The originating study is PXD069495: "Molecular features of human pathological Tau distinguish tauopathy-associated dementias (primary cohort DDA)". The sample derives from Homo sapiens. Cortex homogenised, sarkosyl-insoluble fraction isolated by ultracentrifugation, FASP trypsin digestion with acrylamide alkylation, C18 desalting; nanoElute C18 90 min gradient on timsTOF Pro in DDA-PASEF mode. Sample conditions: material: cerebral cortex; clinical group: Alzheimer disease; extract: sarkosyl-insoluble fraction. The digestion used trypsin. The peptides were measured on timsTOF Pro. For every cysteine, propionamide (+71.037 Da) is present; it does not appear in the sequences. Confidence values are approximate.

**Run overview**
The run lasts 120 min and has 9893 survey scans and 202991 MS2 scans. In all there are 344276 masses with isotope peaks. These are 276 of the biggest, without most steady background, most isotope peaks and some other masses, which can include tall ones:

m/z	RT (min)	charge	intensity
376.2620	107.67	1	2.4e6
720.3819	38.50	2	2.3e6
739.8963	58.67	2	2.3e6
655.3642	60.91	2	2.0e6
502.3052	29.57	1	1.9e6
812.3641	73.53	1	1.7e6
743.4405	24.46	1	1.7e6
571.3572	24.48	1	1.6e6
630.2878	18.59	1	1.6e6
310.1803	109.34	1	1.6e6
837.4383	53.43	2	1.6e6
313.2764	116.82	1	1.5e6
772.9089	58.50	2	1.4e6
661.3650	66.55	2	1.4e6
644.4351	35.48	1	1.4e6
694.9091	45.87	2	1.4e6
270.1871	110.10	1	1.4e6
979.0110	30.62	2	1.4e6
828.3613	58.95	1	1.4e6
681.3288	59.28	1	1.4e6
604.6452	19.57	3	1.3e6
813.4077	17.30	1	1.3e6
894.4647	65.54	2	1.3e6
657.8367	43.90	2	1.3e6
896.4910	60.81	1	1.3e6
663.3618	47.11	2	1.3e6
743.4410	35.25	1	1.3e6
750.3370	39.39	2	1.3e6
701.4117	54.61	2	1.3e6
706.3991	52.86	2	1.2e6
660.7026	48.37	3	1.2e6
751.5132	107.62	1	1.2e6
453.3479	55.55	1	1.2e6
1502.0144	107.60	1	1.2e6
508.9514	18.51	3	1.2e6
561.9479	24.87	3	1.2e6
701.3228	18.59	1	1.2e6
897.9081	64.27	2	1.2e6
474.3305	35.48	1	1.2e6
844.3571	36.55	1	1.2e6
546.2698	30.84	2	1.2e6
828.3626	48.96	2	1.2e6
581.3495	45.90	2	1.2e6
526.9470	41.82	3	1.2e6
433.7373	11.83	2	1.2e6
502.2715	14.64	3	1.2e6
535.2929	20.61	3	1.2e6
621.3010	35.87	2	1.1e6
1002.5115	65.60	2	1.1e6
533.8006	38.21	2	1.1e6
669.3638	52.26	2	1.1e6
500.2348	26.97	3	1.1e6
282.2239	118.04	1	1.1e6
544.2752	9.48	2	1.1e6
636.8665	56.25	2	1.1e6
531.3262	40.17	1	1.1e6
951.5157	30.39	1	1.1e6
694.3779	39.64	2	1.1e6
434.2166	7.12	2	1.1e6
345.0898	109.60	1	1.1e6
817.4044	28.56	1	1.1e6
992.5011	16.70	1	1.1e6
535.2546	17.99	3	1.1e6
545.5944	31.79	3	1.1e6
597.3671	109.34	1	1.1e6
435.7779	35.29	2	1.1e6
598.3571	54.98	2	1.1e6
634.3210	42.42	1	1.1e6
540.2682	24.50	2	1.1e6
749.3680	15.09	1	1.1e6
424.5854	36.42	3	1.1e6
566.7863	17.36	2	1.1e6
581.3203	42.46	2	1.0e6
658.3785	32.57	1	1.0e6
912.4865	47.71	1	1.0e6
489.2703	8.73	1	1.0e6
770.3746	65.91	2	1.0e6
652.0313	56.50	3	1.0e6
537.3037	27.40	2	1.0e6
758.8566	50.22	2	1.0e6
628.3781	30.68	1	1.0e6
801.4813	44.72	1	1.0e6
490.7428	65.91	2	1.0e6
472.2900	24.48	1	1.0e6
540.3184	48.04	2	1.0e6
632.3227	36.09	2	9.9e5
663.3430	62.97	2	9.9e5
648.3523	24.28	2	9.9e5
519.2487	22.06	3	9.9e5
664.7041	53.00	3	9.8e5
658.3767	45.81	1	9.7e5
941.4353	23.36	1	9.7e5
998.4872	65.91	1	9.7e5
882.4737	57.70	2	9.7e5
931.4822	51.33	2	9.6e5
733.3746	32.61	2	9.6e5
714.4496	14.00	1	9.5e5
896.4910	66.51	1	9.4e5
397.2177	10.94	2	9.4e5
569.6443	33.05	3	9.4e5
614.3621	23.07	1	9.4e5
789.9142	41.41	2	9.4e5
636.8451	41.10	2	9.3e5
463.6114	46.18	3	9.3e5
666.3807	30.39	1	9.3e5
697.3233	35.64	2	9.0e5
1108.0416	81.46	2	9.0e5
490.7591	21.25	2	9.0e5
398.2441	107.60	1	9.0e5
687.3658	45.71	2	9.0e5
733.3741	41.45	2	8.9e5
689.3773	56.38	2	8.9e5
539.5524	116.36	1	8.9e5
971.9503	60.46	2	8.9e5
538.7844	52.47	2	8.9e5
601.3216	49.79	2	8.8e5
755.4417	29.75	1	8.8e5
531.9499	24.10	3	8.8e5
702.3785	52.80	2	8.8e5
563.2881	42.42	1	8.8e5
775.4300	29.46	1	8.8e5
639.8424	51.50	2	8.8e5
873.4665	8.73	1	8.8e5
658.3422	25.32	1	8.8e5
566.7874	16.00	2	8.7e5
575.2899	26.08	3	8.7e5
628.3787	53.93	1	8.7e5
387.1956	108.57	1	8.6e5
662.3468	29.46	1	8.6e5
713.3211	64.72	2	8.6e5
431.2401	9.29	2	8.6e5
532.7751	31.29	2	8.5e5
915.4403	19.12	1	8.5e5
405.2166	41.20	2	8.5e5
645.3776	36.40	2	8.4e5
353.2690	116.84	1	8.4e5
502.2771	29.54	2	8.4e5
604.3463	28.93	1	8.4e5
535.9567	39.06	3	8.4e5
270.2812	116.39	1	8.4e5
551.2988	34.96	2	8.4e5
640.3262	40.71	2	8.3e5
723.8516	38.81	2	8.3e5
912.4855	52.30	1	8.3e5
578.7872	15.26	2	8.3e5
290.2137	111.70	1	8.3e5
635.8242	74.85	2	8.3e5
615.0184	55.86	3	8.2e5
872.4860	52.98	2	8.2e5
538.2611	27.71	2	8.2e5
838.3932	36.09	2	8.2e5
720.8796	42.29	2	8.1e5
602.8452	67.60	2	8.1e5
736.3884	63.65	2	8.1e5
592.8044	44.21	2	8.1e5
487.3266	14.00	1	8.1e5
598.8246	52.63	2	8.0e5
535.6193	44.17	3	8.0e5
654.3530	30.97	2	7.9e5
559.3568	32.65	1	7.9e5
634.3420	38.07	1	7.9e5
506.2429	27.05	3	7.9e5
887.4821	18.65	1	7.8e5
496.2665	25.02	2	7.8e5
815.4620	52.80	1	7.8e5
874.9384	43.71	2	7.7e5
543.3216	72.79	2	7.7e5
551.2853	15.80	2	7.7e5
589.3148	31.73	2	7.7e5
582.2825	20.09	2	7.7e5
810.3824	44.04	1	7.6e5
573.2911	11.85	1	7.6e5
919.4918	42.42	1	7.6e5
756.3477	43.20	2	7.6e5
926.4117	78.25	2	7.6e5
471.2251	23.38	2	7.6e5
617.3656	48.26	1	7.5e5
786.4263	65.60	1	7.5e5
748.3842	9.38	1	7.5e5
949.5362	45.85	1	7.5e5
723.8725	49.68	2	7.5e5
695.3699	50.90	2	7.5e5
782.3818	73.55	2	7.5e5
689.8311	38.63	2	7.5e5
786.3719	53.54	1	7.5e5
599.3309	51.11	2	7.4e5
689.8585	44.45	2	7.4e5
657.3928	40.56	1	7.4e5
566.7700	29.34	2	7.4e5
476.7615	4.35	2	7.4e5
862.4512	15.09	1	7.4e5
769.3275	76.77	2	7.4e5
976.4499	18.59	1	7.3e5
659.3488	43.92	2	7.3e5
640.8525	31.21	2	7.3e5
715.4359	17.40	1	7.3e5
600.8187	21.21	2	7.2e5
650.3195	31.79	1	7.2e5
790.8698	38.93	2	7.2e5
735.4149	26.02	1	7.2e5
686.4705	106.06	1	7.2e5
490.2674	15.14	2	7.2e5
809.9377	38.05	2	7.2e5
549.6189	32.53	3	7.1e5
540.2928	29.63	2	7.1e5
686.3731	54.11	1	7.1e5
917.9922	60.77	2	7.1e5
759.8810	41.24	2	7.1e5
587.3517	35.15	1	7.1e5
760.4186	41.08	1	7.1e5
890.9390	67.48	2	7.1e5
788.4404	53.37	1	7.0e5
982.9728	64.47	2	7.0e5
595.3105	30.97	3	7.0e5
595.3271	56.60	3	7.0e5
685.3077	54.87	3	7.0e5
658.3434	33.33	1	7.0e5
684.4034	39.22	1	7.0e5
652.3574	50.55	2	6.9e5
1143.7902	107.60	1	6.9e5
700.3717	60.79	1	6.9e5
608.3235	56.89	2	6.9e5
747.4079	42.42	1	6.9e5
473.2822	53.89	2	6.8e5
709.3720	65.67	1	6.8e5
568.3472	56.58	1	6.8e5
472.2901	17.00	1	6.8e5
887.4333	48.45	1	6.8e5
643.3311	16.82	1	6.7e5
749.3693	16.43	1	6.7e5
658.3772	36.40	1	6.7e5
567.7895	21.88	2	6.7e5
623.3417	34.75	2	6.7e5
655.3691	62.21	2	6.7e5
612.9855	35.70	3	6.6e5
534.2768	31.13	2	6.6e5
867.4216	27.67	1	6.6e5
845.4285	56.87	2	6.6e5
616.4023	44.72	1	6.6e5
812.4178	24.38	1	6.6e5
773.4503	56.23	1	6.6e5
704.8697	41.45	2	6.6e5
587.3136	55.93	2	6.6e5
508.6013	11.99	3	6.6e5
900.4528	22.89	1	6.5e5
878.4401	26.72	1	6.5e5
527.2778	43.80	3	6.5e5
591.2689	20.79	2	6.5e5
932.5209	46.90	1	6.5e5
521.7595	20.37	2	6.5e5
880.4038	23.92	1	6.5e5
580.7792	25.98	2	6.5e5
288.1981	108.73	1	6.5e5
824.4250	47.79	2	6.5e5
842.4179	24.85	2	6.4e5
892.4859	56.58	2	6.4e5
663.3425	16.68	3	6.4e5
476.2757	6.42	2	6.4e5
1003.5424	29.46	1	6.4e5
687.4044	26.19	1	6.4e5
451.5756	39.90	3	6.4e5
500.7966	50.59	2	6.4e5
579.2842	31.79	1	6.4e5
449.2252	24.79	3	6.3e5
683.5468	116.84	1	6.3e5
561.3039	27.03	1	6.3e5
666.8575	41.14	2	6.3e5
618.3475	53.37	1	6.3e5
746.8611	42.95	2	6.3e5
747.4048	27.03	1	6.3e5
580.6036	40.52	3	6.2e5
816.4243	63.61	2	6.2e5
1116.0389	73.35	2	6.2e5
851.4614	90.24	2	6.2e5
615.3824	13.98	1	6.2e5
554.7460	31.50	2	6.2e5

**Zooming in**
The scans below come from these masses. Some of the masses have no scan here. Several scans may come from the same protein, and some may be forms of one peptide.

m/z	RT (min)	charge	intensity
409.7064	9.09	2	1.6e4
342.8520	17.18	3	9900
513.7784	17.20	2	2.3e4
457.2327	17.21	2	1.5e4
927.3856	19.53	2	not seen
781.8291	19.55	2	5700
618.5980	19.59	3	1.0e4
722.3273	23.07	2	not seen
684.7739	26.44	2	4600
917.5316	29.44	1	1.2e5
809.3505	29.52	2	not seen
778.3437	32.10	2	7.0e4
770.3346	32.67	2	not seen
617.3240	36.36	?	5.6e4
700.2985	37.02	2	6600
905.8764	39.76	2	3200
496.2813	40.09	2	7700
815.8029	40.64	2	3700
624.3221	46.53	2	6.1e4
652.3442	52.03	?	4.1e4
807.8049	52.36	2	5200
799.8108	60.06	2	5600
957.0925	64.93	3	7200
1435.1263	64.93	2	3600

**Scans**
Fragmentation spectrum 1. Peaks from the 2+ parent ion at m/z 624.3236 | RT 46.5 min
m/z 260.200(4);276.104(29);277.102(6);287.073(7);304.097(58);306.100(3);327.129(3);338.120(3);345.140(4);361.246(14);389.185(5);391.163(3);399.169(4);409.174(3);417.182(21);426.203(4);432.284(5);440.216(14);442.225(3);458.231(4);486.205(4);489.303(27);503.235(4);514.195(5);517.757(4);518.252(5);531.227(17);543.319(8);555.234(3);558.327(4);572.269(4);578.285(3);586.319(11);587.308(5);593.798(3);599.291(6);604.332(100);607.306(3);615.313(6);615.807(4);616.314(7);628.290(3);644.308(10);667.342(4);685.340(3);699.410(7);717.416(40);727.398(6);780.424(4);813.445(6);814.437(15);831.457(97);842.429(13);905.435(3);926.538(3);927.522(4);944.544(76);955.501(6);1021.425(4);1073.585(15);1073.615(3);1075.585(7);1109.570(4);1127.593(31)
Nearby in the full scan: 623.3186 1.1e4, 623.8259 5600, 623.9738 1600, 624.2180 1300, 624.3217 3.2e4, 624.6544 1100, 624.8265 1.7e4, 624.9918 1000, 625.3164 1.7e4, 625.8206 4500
Fragment ions: 604.33 is y6, 831.46 is y8, 944.54 is y9, 304.10 is b2, 717.42 is y7, 276.10 is a2, 489.30 is y5, 417.18 is b3, 531.23 is b4, 1073.59 is y10, 814.44 is y8-NH3, 361.25 is y3, 586.32 is y6-H2O, 644.31 is b5, 699.41 is y7-H2O, 616.31 is a5, 813.45 is y8-H2O, 615.31 is parent-H2O²⁺, 514.20 is b4-NH3, 432.28 is y4, 389.19 is a3, 587.31 is y6-NH3, 927.52 is y9-NH3, 615.81 is parent-NH3²⁺, 345.14 is int. N(deam)GAT, 399.17 is b3-H2O, 260.20 is y2, 926.54 is y9-H2O
Interpretation: CEININ(deam)GATLK
Confidence: 0.99
Other possibilities: none
From: Fibrillin-1 (FBN1, P35555)

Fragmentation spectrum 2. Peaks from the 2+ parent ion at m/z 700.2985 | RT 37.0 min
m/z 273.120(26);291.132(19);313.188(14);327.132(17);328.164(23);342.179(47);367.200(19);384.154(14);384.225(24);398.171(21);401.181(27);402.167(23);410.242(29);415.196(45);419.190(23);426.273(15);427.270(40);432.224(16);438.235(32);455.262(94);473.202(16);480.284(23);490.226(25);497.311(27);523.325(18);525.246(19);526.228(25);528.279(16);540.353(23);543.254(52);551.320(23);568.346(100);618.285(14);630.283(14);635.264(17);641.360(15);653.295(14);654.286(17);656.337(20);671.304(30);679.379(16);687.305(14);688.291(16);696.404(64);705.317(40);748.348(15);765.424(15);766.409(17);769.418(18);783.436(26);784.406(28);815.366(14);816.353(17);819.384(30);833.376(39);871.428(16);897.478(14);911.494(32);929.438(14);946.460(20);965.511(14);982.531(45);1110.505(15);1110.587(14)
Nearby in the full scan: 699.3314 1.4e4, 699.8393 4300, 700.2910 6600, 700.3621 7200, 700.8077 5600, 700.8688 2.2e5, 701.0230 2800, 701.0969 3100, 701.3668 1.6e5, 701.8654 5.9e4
Fragment ions: 415.20 is y3-H2O, 819.38 is y7, 635.26 is y5, 748.35 is y6, 1110.51 is y10
Interpretation: CDSGFALDSEER
Confidence: 0.90
Other possibilities: none
From: Fibrillin-1 (FBN1, P35555)

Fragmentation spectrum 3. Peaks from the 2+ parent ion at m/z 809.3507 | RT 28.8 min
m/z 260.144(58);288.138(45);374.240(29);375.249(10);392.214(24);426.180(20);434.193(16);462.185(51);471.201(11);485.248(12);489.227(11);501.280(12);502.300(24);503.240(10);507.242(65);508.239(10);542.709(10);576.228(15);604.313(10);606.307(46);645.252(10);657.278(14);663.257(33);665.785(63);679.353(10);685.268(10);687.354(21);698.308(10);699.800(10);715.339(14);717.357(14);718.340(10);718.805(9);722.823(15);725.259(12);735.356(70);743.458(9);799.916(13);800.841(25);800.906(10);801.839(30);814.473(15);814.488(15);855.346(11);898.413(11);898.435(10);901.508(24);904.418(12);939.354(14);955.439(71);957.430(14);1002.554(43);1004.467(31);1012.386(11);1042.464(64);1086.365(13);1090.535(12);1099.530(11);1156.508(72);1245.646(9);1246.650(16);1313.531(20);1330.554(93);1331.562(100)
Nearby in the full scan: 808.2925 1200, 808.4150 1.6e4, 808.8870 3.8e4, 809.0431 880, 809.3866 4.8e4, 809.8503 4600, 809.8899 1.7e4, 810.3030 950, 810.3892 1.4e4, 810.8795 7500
Fragment ions: 1331.56 is y12 M+1, 1330.55 is y12, 1156.51 is y11, 955.44 is y9, 735.36 is y7, 507.24 is y5, 1042.46 is y10, 665.79 is y12²⁺, 260.14 is a2, 462.19 is b3, 606.31 is y6, 288.14 is b2, 663.26 is b5, 800.84 is parent-NH3²⁺, 392.21 is y4, 1313.53 is b11, 434.19 is a3, 576.23 is b4, 657.28 is y12-NH3²⁺, 489.23 is y5-H2O, 1012.39 is b8, 898.41 is y8, 645.25 is b5-H2O
Interpretation: CICNSGYEVDSTGK
Confidence: 0.99
Other possibilities: none
From: Fibrillin-1 (FBN1, P35555)
Likely also present: LEQDQTSAQLQVQK (2+), giving 374.24 is y3, 502.30 is y4, 814.47 is y7, 901.51 is y8, 1002.55 is y9, 1245.65 is y11

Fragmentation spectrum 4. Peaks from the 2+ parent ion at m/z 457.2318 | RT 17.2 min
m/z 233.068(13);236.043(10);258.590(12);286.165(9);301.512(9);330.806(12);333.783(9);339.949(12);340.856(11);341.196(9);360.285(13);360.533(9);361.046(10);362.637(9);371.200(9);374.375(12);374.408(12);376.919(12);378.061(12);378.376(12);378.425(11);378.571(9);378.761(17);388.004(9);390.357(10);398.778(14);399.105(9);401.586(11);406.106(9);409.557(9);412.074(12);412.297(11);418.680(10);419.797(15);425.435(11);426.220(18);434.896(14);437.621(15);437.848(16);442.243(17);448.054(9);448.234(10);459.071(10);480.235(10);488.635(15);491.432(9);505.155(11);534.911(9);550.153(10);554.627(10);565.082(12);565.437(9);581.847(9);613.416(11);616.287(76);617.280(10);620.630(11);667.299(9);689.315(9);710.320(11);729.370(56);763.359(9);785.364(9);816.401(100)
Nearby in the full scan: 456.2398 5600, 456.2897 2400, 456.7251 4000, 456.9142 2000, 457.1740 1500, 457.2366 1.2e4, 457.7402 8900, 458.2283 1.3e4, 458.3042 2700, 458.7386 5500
Fragment ions: 816.40 is y7, 616.29 is y5, 729.37 is y6, 442.24 is y4, 710.32 is b6, 448.23 is parent-H2O²⁺, 341.20 is y3
Interpretation: PSLCTHGK
Confidence: 0.99
Other possibilities: none
From: Fibrillin-1 (FBN1, P35555)

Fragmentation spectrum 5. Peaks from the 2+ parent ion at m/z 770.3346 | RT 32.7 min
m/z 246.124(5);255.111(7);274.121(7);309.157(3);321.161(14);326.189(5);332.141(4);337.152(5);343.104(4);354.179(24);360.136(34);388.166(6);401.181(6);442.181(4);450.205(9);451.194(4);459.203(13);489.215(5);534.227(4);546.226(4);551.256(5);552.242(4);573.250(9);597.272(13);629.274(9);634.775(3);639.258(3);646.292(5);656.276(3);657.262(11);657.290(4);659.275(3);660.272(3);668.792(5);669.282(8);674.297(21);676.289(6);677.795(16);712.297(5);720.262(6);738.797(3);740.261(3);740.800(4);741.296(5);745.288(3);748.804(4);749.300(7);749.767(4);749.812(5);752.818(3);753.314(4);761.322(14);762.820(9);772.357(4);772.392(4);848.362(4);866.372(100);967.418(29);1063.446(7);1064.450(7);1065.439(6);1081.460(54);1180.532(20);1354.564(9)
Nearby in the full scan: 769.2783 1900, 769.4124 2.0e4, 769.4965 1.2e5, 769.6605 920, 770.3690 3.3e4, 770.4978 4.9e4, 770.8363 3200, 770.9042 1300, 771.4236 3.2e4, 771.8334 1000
Fragment ions: 866.37 is y7, 1081.46 is y9, 360.14 is b3, 967.42 is y8, 674.30 is b6, 1180.53 is y10, 677.80 is y11²⁺, 761.32 is parent-H2O²⁺, 321.16 is y2, 459.20 is b4, 597.27 is y4, 657.26 is b6-NH3, 573.25 is b5, 450.21 is y3, 1354.56 is y11, 669.28 is y11-NH3²⁺, 274.12 is int. CV, 1064.45 is y9-NH3, 1063.45 is y9-H2O, 388.17 is int. CVN, 668.79 is y11-H2O²⁺, 712.30 is y5, 489.22 is int. CVNT, 332.14 is a3, 343.10 is b3-NH3, 442.18 is b4-NH3, 848.36 is y7-H2O, 656.28 is b6-H2O
Interpretation: GQCVNTPGDFECK
Confidence: 0.99
Other possibilities: none
From: Fibrillin-1 (FBN1, P35555)

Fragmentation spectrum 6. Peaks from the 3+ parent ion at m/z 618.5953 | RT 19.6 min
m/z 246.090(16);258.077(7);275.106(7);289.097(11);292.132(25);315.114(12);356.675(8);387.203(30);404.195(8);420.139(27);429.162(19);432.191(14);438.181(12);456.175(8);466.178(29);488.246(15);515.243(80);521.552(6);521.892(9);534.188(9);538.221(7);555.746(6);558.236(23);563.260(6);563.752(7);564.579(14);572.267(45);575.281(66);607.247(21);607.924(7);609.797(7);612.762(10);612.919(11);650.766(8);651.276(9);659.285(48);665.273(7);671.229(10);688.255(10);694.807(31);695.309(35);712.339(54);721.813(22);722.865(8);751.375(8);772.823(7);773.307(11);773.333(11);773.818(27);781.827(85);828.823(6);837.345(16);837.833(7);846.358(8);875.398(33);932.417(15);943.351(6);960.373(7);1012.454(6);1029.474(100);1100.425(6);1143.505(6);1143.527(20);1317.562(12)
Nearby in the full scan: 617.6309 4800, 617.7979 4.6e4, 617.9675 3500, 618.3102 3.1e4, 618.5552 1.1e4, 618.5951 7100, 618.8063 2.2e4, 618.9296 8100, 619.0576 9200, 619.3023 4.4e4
Fragment ions: 1029.47 is y9, 781.83 is y13²⁺, 515.24 is y9²⁺, 575.28 is y5, 712.34 is y6, 659.29 is y11²⁺, 572.27 is y10²⁺, 695.31 is y6-NH3, 875.40 is y7, 694.81 is y12²⁺, 387.20 is y3, 466.18 is b3, 773.82 is b13-H2O²⁺, 420.14 is int. CAC, 292.13 is b2, 1143.53 is y10, 837.35 is y14-NH3²⁺, 246.09 is int. CA, 932.42 is y8, 488.25 is y4, 432.19 is int. NPGY, 1317.56 is y11, 438.18 is a3, 289.10 is int. CN, 773.31 is y13-NH3²⁺, 612.92 is parent-NH3³⁺, 356.68 is y6²⁺, 650.77 is y11-NH3²⁺, 563.75 is y10-NH3²⁺, 275.11 is b2-NH3, 772.82 is y13-H2O²⁺, 1012.45 is y9-NH3, 563.26 is y10-H2O²⁺, 521.55 is y13³⁺
Interpretation: YQCACNPGYHSTPDR
Confidence: 0.99
Other possibilities: none
From: Fibrillin-1 (FBN1, P35555)

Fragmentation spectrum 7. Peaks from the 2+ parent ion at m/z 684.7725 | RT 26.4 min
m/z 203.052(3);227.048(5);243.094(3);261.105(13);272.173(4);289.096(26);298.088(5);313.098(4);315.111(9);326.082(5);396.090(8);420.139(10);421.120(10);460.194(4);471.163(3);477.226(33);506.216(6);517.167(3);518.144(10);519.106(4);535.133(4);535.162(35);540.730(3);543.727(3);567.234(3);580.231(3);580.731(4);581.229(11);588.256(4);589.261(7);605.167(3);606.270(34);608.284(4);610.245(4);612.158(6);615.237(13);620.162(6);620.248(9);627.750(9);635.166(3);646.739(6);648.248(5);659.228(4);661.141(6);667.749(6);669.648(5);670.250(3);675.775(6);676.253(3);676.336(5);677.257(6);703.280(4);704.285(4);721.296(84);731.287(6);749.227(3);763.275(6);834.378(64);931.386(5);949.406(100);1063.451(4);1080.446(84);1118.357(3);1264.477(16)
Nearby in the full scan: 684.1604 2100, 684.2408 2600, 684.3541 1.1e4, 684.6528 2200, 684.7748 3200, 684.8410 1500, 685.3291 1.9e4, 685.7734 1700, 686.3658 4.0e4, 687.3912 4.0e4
Fragment ions: 949.41 is y7, 1080.45 is y8, 721.30 is y5, 834.38 is y6, 535.16 is b4, 606.27 is y4, 477.23 is y3, 289.10 is b2, 261.11 is a2, 518.14 is b4-NH3, 420.14 is b3, 421.12 is int. CMD, 627.75 is y9²⁺, 763.28 is b6, 675.78 is parent-H2O²⁺, 648.25 is b5, 931.39 is y7-H2O, 703.28 is y5-H2O, 588.26 is y4-H2O, 460.19 is y3-NH3, 540.73 is y8²⁺, 676.25 is parent-NH3²⁺
Interpretation: NCMDIDECQR
Confidence: 0.99
Other possibilities: none
From: Fibrillin-1 (FBN1, P35555)

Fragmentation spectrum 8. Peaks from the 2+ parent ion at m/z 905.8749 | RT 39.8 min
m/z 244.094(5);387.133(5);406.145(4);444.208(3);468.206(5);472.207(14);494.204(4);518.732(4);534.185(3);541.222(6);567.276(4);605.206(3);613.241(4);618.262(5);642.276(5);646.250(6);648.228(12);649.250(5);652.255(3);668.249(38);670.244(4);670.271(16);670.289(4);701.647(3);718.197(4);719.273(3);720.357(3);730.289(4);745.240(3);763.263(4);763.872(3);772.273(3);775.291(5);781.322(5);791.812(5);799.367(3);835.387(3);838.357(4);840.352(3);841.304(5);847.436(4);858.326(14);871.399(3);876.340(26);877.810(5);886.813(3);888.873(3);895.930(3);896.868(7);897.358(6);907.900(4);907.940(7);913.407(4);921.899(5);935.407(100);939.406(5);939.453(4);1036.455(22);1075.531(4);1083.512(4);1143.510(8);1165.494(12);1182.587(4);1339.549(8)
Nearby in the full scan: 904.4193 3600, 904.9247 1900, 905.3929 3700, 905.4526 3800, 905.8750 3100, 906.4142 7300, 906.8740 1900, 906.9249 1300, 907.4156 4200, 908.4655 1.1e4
Fragment ions: 935.41 is y8, 668.25 is y5, 876.34 is b7, 1036.46 is y9, 670.27 is y11²⁺, 472.21 is b4, 858.33 is b7-H2O, 1165.49 is y10, 1339.55 is y11, 1143.51 is b10, 896.87 is parent-H2O²⁺, 646.25 is b5, 897.36 is parent-NH3²⁺, 775.29 is b6, 244.09 is int. NE, 468.21 is y8²⁺, 781.32 is y6, 791.81 is y13²⁺, 494.20 is y4, 518.73 is y9²⁺, 838.36 is y7, 444.21 is a4, 534.19 is int. ECET
Interpretation: DINECETPGICM(ox)N(deam)GR
Confidence: 0.95
Other possibilities: none
From: Fibrillin-1 (FBN1, P35555)

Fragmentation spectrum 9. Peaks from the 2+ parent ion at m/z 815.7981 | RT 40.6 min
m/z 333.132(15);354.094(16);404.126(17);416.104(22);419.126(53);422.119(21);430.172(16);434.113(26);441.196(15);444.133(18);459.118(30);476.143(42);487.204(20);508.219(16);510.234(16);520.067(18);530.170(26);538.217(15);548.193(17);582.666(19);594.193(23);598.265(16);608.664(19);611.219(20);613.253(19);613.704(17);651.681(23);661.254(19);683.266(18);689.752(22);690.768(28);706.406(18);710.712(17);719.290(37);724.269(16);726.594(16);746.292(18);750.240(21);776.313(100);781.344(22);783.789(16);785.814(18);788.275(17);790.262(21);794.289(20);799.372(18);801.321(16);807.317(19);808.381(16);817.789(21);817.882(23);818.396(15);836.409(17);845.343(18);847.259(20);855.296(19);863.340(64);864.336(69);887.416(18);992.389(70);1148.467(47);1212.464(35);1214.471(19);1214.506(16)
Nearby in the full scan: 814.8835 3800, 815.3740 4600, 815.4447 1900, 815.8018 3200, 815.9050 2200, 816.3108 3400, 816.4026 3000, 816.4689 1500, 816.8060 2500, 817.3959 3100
Fragment ions: 776.31 is y6, 992.39 is y8, 864.34 is y7 M+1, 863.34 is y7, 419.13 is b3, 476.14 is b4, 719.29 is y5, 1212.46 is y10, 750.24 is b6-H2O, 855.30 is b7, 845.34 is y7-H2O
Interpretation: CDEGYESGFMM(diox)MK
Confidence: 0.35
Other possibilities: CDEGYESGFM(diox)MMK (0.30); CDEGYESGFMMM(diox)K (0.25); anything else (0.10)
From: Fibrillin-1 (FBN1, P35555)

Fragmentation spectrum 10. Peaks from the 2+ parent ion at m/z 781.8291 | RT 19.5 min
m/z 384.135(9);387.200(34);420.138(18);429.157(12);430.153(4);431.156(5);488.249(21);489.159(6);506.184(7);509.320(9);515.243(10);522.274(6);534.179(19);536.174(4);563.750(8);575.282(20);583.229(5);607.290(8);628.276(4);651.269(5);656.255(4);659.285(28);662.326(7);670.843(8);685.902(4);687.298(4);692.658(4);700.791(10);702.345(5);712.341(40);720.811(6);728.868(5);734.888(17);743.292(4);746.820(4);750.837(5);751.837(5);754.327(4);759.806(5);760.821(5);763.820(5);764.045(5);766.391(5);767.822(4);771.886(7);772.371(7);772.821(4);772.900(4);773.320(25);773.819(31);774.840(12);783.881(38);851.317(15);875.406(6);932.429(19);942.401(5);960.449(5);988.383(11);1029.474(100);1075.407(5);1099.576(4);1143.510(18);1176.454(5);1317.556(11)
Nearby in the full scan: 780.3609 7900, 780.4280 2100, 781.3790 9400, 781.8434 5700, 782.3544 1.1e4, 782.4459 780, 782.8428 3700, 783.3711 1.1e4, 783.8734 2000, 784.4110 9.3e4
Compared with scan 6, this peptide measures about 291.12 Da lighter. Shared peaks include scan 6's y6, y7, y8, y9, y9²⁺, y10, y11 and y11²⁺.
Fragment ions: 1029.47 is y9, 712.34 is y6, 387.20 is y3, 773.82 is parent-NH3²⁺ M+1, 659.29 is y11²⁺, 773.32 is parent-NH3²⁺, 488.25 is y4, 575.28 is y5, 932.43 is y8, 534.18 is b4, 1143.51 is y10, 420.14 is b3, 851.32 is b7, 988.38 is b8, 1317.56 is y11, 515.24 is y9²⁺, 563.75 is y10-NH3²⁺, 506.18 is a4, 875.41 is y7, 1075.41 is b9, 1176.45 is b10, 772.82 is parent-H2O²⁺
Interpretation: CACNPGYHSTPDR
Confidence: 0.99
Other possibilities: none
From: Fibrillin-1 (FBN1, P35555)

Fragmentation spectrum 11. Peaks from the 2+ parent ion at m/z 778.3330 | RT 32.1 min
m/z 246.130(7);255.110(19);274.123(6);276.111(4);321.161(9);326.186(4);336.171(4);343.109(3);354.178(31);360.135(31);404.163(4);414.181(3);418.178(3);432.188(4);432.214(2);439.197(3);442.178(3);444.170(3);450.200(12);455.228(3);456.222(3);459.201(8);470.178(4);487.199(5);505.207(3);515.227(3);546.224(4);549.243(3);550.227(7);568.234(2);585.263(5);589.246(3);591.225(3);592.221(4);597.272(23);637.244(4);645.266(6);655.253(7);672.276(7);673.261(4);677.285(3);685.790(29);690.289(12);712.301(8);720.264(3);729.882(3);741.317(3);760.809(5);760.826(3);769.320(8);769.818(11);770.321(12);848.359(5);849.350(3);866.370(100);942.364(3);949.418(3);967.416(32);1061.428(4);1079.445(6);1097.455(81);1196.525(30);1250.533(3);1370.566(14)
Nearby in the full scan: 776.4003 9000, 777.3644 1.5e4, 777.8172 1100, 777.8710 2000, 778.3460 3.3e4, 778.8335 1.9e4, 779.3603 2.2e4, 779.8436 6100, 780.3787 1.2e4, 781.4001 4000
Fragment ions: no ion series assigned
Interpretation: no confident match

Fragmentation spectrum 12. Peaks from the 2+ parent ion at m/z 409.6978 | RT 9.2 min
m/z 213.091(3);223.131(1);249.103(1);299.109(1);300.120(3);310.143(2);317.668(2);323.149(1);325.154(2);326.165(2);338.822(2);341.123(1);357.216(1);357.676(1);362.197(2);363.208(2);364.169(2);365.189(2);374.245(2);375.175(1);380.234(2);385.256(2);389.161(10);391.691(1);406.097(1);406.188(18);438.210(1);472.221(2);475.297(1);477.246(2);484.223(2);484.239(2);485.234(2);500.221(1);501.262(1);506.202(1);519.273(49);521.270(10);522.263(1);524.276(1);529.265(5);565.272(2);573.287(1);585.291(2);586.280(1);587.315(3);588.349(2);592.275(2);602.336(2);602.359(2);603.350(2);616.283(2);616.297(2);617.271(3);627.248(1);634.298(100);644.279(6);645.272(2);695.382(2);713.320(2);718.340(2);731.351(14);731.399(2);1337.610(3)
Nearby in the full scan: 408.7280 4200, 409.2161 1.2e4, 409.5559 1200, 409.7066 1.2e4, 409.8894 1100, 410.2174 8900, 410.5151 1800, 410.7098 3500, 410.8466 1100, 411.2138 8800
Fragment ions: 634.30 is y5, 519.27 is y4, 406.19 is y3, 731.35 is y6, 389.16 is y3-NH3, 644.28 is b6, 300.12 is b3, 617.27 is y5-NH3, 616.28 is y5-H2O, 501.26 is y4-H2O, 500.22 is int. PDLC
Interpretation: SPDLCGR
Confidence: 0.99
Other possibilities: none
From: Fibrillin-1 (FBN1, P35555)

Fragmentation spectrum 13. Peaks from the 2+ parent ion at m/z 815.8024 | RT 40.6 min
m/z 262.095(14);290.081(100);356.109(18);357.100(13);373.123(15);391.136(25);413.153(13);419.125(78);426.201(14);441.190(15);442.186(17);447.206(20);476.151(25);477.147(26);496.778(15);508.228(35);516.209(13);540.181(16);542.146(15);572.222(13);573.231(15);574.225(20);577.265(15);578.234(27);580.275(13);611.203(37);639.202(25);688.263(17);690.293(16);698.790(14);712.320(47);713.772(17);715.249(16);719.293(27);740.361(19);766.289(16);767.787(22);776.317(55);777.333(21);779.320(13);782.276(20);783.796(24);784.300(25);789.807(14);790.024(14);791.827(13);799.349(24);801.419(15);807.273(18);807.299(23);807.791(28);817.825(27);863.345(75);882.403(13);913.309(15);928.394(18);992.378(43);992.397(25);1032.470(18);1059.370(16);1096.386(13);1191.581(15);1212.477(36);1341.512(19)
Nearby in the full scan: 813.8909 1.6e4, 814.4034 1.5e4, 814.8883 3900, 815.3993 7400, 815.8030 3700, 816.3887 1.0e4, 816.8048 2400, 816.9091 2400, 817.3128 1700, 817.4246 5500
Fragment ions: 290.08 is b2, 419.13 is b3, 863.35 is y7, 776.32 is y6, 712.32 is y6-CH4SO, 1212.48 is y10, 508.23 is y4-CH4SO, 719.29 is y5, 578.23 is y9²⁺, 639.20 is b5, 784.30 is parent-CH4SO²⁺ M+1, 992.40 is y8, 391.14 is a3, 476.15 is b4, 799.35 is y7-CH4SO, 783.80 is parent-CH4SO²⁺, 1341.51 is y11, 928.39 is y8-CH4SO, 807.27 is parent-NH3²⁺, 1059.37 is b9, 441.19 is y3, 572.22 is y4
Interpretation: CDEGYESGFMM(ox)M(ox)K
Confidence: 0.70
Other possibilities: CDEGYESGFM(ox)M(ox)MK (0.15); CDEGYESGFM(ox)MM(ox)K (0.10)
From: Fibrillin-1 (FBN1, P35555)

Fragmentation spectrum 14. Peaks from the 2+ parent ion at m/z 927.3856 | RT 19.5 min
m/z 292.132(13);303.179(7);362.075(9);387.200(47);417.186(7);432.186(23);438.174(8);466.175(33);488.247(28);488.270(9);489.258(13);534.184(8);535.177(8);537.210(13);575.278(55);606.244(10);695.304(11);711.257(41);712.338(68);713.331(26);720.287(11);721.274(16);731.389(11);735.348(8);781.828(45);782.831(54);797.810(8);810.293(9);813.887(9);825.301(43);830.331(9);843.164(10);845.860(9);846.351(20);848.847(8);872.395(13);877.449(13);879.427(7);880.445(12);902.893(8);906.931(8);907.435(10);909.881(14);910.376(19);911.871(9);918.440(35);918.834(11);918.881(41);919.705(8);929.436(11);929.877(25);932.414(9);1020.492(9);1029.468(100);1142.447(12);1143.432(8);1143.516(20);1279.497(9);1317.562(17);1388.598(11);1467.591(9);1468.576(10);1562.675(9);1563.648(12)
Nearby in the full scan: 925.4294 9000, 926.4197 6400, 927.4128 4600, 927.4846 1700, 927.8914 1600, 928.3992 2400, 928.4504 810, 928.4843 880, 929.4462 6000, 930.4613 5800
Same neutral mass as scan 6, in a different charge state and at about the same time. The peaks in common include scan 6's y4, y5, y6, y8, y9, y10, y11 and y13²⁺.
Fragment ions: 1029.47 is y9, 712.34 is y6, 575.28 is y5, 782.83 is b13²⁺, 387.20 is y3, 781.83 is y13²⁺, 825.30 is b6, 918.88 is parent-NH3²⁺, 711.26 is b5, 466.18 is b3, 488.25 is y4, 432.19 is int. NPGY, 1143.52 is y10, 1317.56 is y11, 537.21 is b4, 292.13 is b2, 1142.45 is b9, 695.30 is y6-NH3, 1388.60 is y12, 1279.50 is b10, 845.86 is y14²⁺, 1467.59 is b12, 932.41 is y8, 438.17 is a3
Interpretation: YQCACNPGYHSTPDR
Confidence: 0.99
Other possibilities: none
From: Fibrillin-1 (FBN1, P35555)

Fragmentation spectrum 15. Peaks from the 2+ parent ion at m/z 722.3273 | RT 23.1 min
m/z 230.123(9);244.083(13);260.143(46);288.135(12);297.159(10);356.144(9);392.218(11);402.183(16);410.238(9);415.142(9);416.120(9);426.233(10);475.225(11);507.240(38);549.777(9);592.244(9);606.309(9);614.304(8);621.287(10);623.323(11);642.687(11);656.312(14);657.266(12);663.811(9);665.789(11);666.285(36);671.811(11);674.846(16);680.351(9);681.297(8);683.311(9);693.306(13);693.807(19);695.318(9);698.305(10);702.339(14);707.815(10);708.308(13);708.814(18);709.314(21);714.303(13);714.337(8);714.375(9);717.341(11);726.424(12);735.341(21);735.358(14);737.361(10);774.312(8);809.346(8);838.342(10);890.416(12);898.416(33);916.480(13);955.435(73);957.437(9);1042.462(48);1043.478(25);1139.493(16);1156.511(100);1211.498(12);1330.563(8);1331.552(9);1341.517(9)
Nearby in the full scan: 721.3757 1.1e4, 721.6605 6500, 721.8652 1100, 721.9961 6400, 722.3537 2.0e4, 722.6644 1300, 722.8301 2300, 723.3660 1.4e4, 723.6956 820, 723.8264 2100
Against scan 3, the neutral mass is about 174.05 Da lighter. Recurring here: that scan's y6, y7, y8, y9, y10, y11, y12 and y12²⁺. Moved by the same mass: scan 3's b3 to 288.14 (b2 here), b4 to 402.18 (b3 here), b8 to 838.34 (b7 here).
Fragment ions: 1156.51 is y11, 955.44 is y9, 1042.46 is y10, 260.14 is a2, 507.24 is y5, 898.42 is y8, 402.18 is b3, 1139.49 is y11-NH3, 735.36 is y7, 288.14 is b2, 657.27 is y12-NH3²⁺, 665.79 is y12²⁺, 717.34 is y7-H2O, 392.22 is y4, 838.34 is b7, 606.31 is y6, 1330.56 is y12
Interpretation: ICNSGYEVDSTGK
Confidence: 0.99
Other possibilities: none
From: Fibrillin-1 (FBN1, P35555)

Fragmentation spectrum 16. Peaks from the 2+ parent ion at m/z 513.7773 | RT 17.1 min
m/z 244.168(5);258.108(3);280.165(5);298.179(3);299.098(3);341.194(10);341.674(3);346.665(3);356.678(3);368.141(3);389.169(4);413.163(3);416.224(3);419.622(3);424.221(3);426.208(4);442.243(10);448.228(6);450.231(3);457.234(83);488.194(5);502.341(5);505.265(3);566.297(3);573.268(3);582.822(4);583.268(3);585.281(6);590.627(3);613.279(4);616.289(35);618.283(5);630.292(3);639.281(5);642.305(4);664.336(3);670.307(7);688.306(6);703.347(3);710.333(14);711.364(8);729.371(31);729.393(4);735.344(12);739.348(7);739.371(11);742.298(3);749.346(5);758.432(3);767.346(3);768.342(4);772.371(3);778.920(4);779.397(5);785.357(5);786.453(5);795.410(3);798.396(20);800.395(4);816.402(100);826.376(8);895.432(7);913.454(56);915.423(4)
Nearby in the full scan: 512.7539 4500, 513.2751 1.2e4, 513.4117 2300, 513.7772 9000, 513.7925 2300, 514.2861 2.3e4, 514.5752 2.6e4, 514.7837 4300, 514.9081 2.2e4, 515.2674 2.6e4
Relative to scan 4, the neutral mass is about 113.09 Da heavier. Shared peaks include that scan's y3, y4, y5, y6 and y7.
Fragment ions: 816.40 is y7, 457.23 is y8²⁺, 913.45 is y8, 616.29 is y5, 729.37 is y6, 798.40 is y7-H2O, 710.33 is int. PSLCTH, 341.19 is y3, 442.24 is y4, 711.36 is y6-H2O, 895.43 is y8-H2O, 448.23 is y8-H2O²⁺, 280.17 is b3-H2O, 298.18 is b3, 413.16 is int. CTH, 573.27 is int. PSLCT, 356.68 is y6-NH3²⁺, 505.27 is parent-NH3²⁺
Interpretation: IPSLCTHGK
Confidence: 0.99
Other possibilities: none
From: Fibrillin-1 (FBN1, P35555)

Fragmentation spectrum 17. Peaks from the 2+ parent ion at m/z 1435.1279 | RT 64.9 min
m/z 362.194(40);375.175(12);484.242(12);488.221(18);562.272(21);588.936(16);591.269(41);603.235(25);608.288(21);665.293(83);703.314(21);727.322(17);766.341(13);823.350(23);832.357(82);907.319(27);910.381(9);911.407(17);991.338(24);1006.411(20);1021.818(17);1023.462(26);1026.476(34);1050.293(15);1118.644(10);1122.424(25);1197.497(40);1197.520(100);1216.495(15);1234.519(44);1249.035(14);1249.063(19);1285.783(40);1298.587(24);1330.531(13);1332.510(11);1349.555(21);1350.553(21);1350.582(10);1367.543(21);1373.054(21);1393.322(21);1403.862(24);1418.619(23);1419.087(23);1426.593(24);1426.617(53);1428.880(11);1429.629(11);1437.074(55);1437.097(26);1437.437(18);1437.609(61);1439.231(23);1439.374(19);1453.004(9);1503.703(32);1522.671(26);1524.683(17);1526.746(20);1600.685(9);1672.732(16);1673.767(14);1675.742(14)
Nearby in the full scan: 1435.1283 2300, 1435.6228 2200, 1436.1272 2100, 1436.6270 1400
Fragment ions: 1197.52 is y10, 665.29 is y5, 832.36 is b7, 1426.62 is parent-NH3²⁺, 1234.52 is b10, 1503.70 is y13-H2O, 1023.46 is y9, 823.35 is y7, 703.31 is b6, 1006.41 is b8, 488.22 is int. CVDV, 1672.73 is b14, 1216.50 is b10-H2O, 1330.53 is b11-H2O, 766.34 is y6, 375.18 is b3, 910.38 is y8
Interpretation: TCVDVNECDLNPNICLSGTCENTK
Confidence: 0.90
Other possibilities: none
From: Fibrillin-1 (FBN1, P35555)

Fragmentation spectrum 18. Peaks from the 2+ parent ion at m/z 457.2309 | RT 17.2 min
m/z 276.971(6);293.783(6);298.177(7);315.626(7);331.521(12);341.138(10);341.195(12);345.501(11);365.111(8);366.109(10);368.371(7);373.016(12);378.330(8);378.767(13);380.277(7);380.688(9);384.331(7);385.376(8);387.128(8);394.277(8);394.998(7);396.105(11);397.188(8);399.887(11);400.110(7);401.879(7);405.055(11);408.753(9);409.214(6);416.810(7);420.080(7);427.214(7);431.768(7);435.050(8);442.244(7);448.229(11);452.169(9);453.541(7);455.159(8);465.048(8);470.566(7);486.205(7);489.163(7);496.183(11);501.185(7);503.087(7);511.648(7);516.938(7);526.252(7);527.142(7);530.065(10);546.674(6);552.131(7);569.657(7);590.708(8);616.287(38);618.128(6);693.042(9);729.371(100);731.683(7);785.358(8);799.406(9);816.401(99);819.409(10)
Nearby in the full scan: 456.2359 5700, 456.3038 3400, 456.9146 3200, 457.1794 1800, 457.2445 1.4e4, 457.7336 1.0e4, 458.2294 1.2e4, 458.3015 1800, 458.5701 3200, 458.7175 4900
The same precursor as scan 4 and at about the same time. Shared peaks include that scan's y3, y4, y5, y6 and y7.
Fragment ions: 729.37 is y6, 816.40 is y7, 616.29 is y5, 341.20 is y3, 448.23 is parent-H2O²⁺, 298.18 is b3, 442.24 is y4
Interpretation: PSLCTHGK
Confidence: 0.98
Other possibilities: none
From: Fibrillin-1 (FBN1, P35555)

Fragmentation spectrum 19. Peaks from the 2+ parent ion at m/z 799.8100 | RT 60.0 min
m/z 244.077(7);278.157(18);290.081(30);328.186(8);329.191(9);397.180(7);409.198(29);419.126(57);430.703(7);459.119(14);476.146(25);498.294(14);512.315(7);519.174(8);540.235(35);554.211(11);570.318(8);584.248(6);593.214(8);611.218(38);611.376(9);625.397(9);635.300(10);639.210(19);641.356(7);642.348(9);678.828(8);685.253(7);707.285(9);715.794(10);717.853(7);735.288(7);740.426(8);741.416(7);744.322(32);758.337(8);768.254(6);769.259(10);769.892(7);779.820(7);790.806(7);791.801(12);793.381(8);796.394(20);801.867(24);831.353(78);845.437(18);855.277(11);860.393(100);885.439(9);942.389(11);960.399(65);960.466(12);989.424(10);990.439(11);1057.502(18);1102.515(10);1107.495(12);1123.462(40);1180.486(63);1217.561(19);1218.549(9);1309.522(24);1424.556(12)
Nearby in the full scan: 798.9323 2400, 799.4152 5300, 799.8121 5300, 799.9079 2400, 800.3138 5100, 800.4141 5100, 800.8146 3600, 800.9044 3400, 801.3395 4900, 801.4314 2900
Fragment ions: 831.35 is y7, 960.40 is y8, 1180.49 is y10, 419.13 is b3, 1123.46 is y9, 611.22 is a5, 540.24 is y4, 744.32 is y6, 290.08 is b2, 409.20 is y3, 476.15 is b4, 1309.52 is y11, 639.21 is b5, 278.16 is y2, 1424.56 is y12, 855.28 is b7, 942.39 is y8-H2O, 790.81 is parent-H2O²⁺, 768.25 is b6
Interpretation: CDEGYESGFMMMK
Confidence: 0.99
Other possibilities: none
From: Fibrillin-1 (FBN1, P35555)

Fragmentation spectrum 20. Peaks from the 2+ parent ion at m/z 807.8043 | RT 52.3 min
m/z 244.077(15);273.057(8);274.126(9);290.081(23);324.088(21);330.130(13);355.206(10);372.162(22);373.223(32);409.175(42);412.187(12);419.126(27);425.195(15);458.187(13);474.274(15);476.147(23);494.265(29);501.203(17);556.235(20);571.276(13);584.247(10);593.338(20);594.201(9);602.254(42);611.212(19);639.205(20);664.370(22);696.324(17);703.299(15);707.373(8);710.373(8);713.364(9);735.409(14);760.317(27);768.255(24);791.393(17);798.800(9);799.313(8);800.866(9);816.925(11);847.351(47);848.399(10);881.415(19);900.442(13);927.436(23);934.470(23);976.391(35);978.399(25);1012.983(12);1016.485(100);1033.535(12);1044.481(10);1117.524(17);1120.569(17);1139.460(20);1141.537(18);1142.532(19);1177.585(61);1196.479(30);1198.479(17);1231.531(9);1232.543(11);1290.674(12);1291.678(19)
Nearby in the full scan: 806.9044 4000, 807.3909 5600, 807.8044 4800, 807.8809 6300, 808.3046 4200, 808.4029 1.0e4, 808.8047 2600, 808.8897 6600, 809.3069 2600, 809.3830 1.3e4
Fragment ions: 847.35 is y7, 976.39 is y8, 1196.48 is y10, 419.13 is b3, 760.32 is y6, 768.26 is b6, 476.15 is b4, 290.08 is b2, 1139.46 is y9, 556.24 is y4, 639.21 is b5, 611.21 is a5, 696.32 is y6-CH4SO, 425.20 is y3, 703.30 is y5, 798.80 is parent-H2O²⁺
Interpretation: CDEGYESGFMMM(ox)K
Confidence: 0.50
Other possibilities: CDEGYESGFMM(ox)MK (0.40); CDEGYESGFM(ox)MMK (0.10)
From: Fibrillin-1 (FBN1, P35555)
Likely also present: AEEAGIGDTPSLEDEAAGHVTQAR (3+), giving 330.13 is b3, 458.19 is b5, 571.28 is b6, 1141.54 is b12

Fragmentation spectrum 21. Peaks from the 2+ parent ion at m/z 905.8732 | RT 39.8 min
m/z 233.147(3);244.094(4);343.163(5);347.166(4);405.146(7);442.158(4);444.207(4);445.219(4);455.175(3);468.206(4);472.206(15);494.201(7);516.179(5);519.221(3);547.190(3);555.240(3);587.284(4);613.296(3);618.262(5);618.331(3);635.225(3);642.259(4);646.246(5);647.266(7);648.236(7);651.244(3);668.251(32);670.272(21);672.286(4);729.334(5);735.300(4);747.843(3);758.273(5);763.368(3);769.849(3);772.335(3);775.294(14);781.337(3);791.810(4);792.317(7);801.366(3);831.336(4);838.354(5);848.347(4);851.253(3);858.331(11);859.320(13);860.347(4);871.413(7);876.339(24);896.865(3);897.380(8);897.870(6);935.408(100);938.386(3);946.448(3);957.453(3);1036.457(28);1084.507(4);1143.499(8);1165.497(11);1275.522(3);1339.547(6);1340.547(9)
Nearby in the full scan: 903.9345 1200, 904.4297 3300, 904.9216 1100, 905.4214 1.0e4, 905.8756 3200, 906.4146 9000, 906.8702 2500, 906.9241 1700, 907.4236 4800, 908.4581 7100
Same precursor as scan 8 and at about the same time. Shared peaks include that scan's y7, y8, y8²⁺, y9, y10, y11, y11²⁺ and y13²⁺.
Fragment ions: 935.41 is y8, 668.25 is y5, 1036.46 is y9, 876.34 is b7, 670.27 is y11²⁺, 472.21 is b4, 775.29 is b6, 859.32 is b7-NH3, 1165.50 is y10, 858.33 is b7-H2O, 1340.55 is y11 M+1, 1143.50 is b10, 871.41 is y8-CH4SO, 494.20 is y4, 405.15 is int. CET, 792.32 is y13²⁺ M+1, 1339.55 is y11, 646.25 is b5, 838.35 is y7, 343.16 is b3, 758.27 is b6-NH3, 791.81 is y13²⁺, 444.21 is a4, 468.21 is y8²⁺, 347.17 is y3, 848.35 is a7, 244.09 is int. NE, 455.18 is b4-NH3, 781.34 is y6, 896.87 is parent-H2O²⁺
Interpretation: DINECETPGICM(ox)N(deam)GR
Confidence: 0.95
Other possibilities: none
From: Fibrillin-1 (FBN1, P35555)

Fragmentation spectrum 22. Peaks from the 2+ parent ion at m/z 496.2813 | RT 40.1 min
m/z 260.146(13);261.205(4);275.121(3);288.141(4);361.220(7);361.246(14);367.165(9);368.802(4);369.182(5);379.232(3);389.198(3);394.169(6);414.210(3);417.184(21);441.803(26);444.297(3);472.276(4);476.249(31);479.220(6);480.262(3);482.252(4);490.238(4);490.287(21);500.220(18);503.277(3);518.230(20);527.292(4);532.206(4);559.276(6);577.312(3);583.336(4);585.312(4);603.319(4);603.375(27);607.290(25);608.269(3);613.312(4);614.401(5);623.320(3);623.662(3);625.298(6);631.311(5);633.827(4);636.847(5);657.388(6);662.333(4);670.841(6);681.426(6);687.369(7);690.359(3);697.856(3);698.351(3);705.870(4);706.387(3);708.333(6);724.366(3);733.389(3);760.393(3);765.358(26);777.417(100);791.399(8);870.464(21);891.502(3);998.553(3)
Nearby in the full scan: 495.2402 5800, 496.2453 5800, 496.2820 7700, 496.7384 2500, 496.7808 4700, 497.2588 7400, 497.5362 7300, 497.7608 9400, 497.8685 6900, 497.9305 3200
Fragment ions: 777.42 is y6, 603.38 is y5, 490.29 is y4, 518.23 is int. CIET, 361.25 is y3, 631.31 is b5, 472.28 is y4-H2O, 603.32 is a5, 760.39 is y6-NH3
Interpretation: TICIETIK
Confidence: 0.95
Other possibilities: none
From: Fibrillin-1 (FBN1, P35555)

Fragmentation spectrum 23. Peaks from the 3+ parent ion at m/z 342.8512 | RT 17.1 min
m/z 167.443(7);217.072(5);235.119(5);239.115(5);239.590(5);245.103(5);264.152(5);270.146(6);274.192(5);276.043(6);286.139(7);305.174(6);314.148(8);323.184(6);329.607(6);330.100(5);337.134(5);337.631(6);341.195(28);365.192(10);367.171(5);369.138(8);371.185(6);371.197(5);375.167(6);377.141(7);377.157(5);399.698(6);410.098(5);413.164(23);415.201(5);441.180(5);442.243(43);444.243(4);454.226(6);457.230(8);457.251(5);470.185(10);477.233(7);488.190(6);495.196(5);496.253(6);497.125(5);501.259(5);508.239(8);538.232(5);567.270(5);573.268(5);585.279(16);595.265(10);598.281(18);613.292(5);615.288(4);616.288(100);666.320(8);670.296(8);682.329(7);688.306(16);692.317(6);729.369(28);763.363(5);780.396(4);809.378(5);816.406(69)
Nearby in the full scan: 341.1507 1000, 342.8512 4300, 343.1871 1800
Same neutral mass as scan 16, at another charge and at about the same time. Recurring here: scan 16's y3, y4, y5, y6, y7 and y8²⁺.
Fragment ions: 616.29 is y5, 816.41 is y7, 442.24 is y4, 729.37 is y6, 341.20 is y3, 413.16 is int. CTH, 598.28 is y5-H2O, 365.19 is y6²⁺, 470.19 is int. CTHG, 457.23 is y8²⁺, 323.18 is y3-H2O, 399.70 is y7-H2O²⁺, 239.12 is int. TH, 573.27 is int. PSLCT
Interpretation: IPSLCTHGK
Confidence: 0.99
Other possibilities: none
From: Fibrillin-1 (FBN1, P35555)

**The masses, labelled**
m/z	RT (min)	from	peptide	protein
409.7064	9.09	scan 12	SPDLCGR	FBN1
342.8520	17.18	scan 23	IPSLCTHGK	FBN1
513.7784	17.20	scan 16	IPSLCTHGK	FBN1
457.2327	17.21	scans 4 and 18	PSLCTHGK	FBN1
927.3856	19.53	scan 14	YQCACNPGYHSTPDR	FBN1
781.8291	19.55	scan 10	CACNPGYHSTPDR	FBN1
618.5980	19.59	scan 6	YQCACNPGYHSTPDR	FBN1
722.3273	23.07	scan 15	ICNSGYEVDSTGK	FBN1
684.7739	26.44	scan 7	NCMDIDECQR	FBN1
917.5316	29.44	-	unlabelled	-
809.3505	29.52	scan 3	CICNSGYEVDSTGK	FBN1
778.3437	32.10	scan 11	unlabelled	-
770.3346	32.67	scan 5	GQCVNTPGDFECK	FBN1
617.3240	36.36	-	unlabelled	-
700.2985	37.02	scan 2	CDSGFALDSEER	FBN1
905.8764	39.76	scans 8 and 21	DINECETPGICM(ox)N(deam)GR	FBN1
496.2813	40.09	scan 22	TICIETIK	FBN1
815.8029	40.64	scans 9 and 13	CDEGYESGFMM(ox)M(ox)K (site uncertain)	FBN1
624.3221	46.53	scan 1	CEININ(deam)GATLK	FBN1
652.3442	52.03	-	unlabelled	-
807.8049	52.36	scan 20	CDEGYESGFMMM(ox)K (site uncertain)	FBN1
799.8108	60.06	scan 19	CDEGYESGFMMMK	FBN1
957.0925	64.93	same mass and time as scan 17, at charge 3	TCVDVNECDLNPNICLSGTCENTK	FBN1
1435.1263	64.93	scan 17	TCVDVNECDLNPNICLSGTCENTK	FBN1

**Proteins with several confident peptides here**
- Scans 1, 2, 3, 4, 5, 6, 7, 8, 9, 10, 12, 13, 14, 15, 16, 17, 18, 19, 20, 21, 22 and 23: 15 peptides of Fibrillin-1 (FBN1, P35555). These scans cover residues 613-627, 748-761, 843-850, 862-872, 1035-1043, 1055-1066, 1077-1119, 1178-1192 and 1277-1300 of its 2871 residues.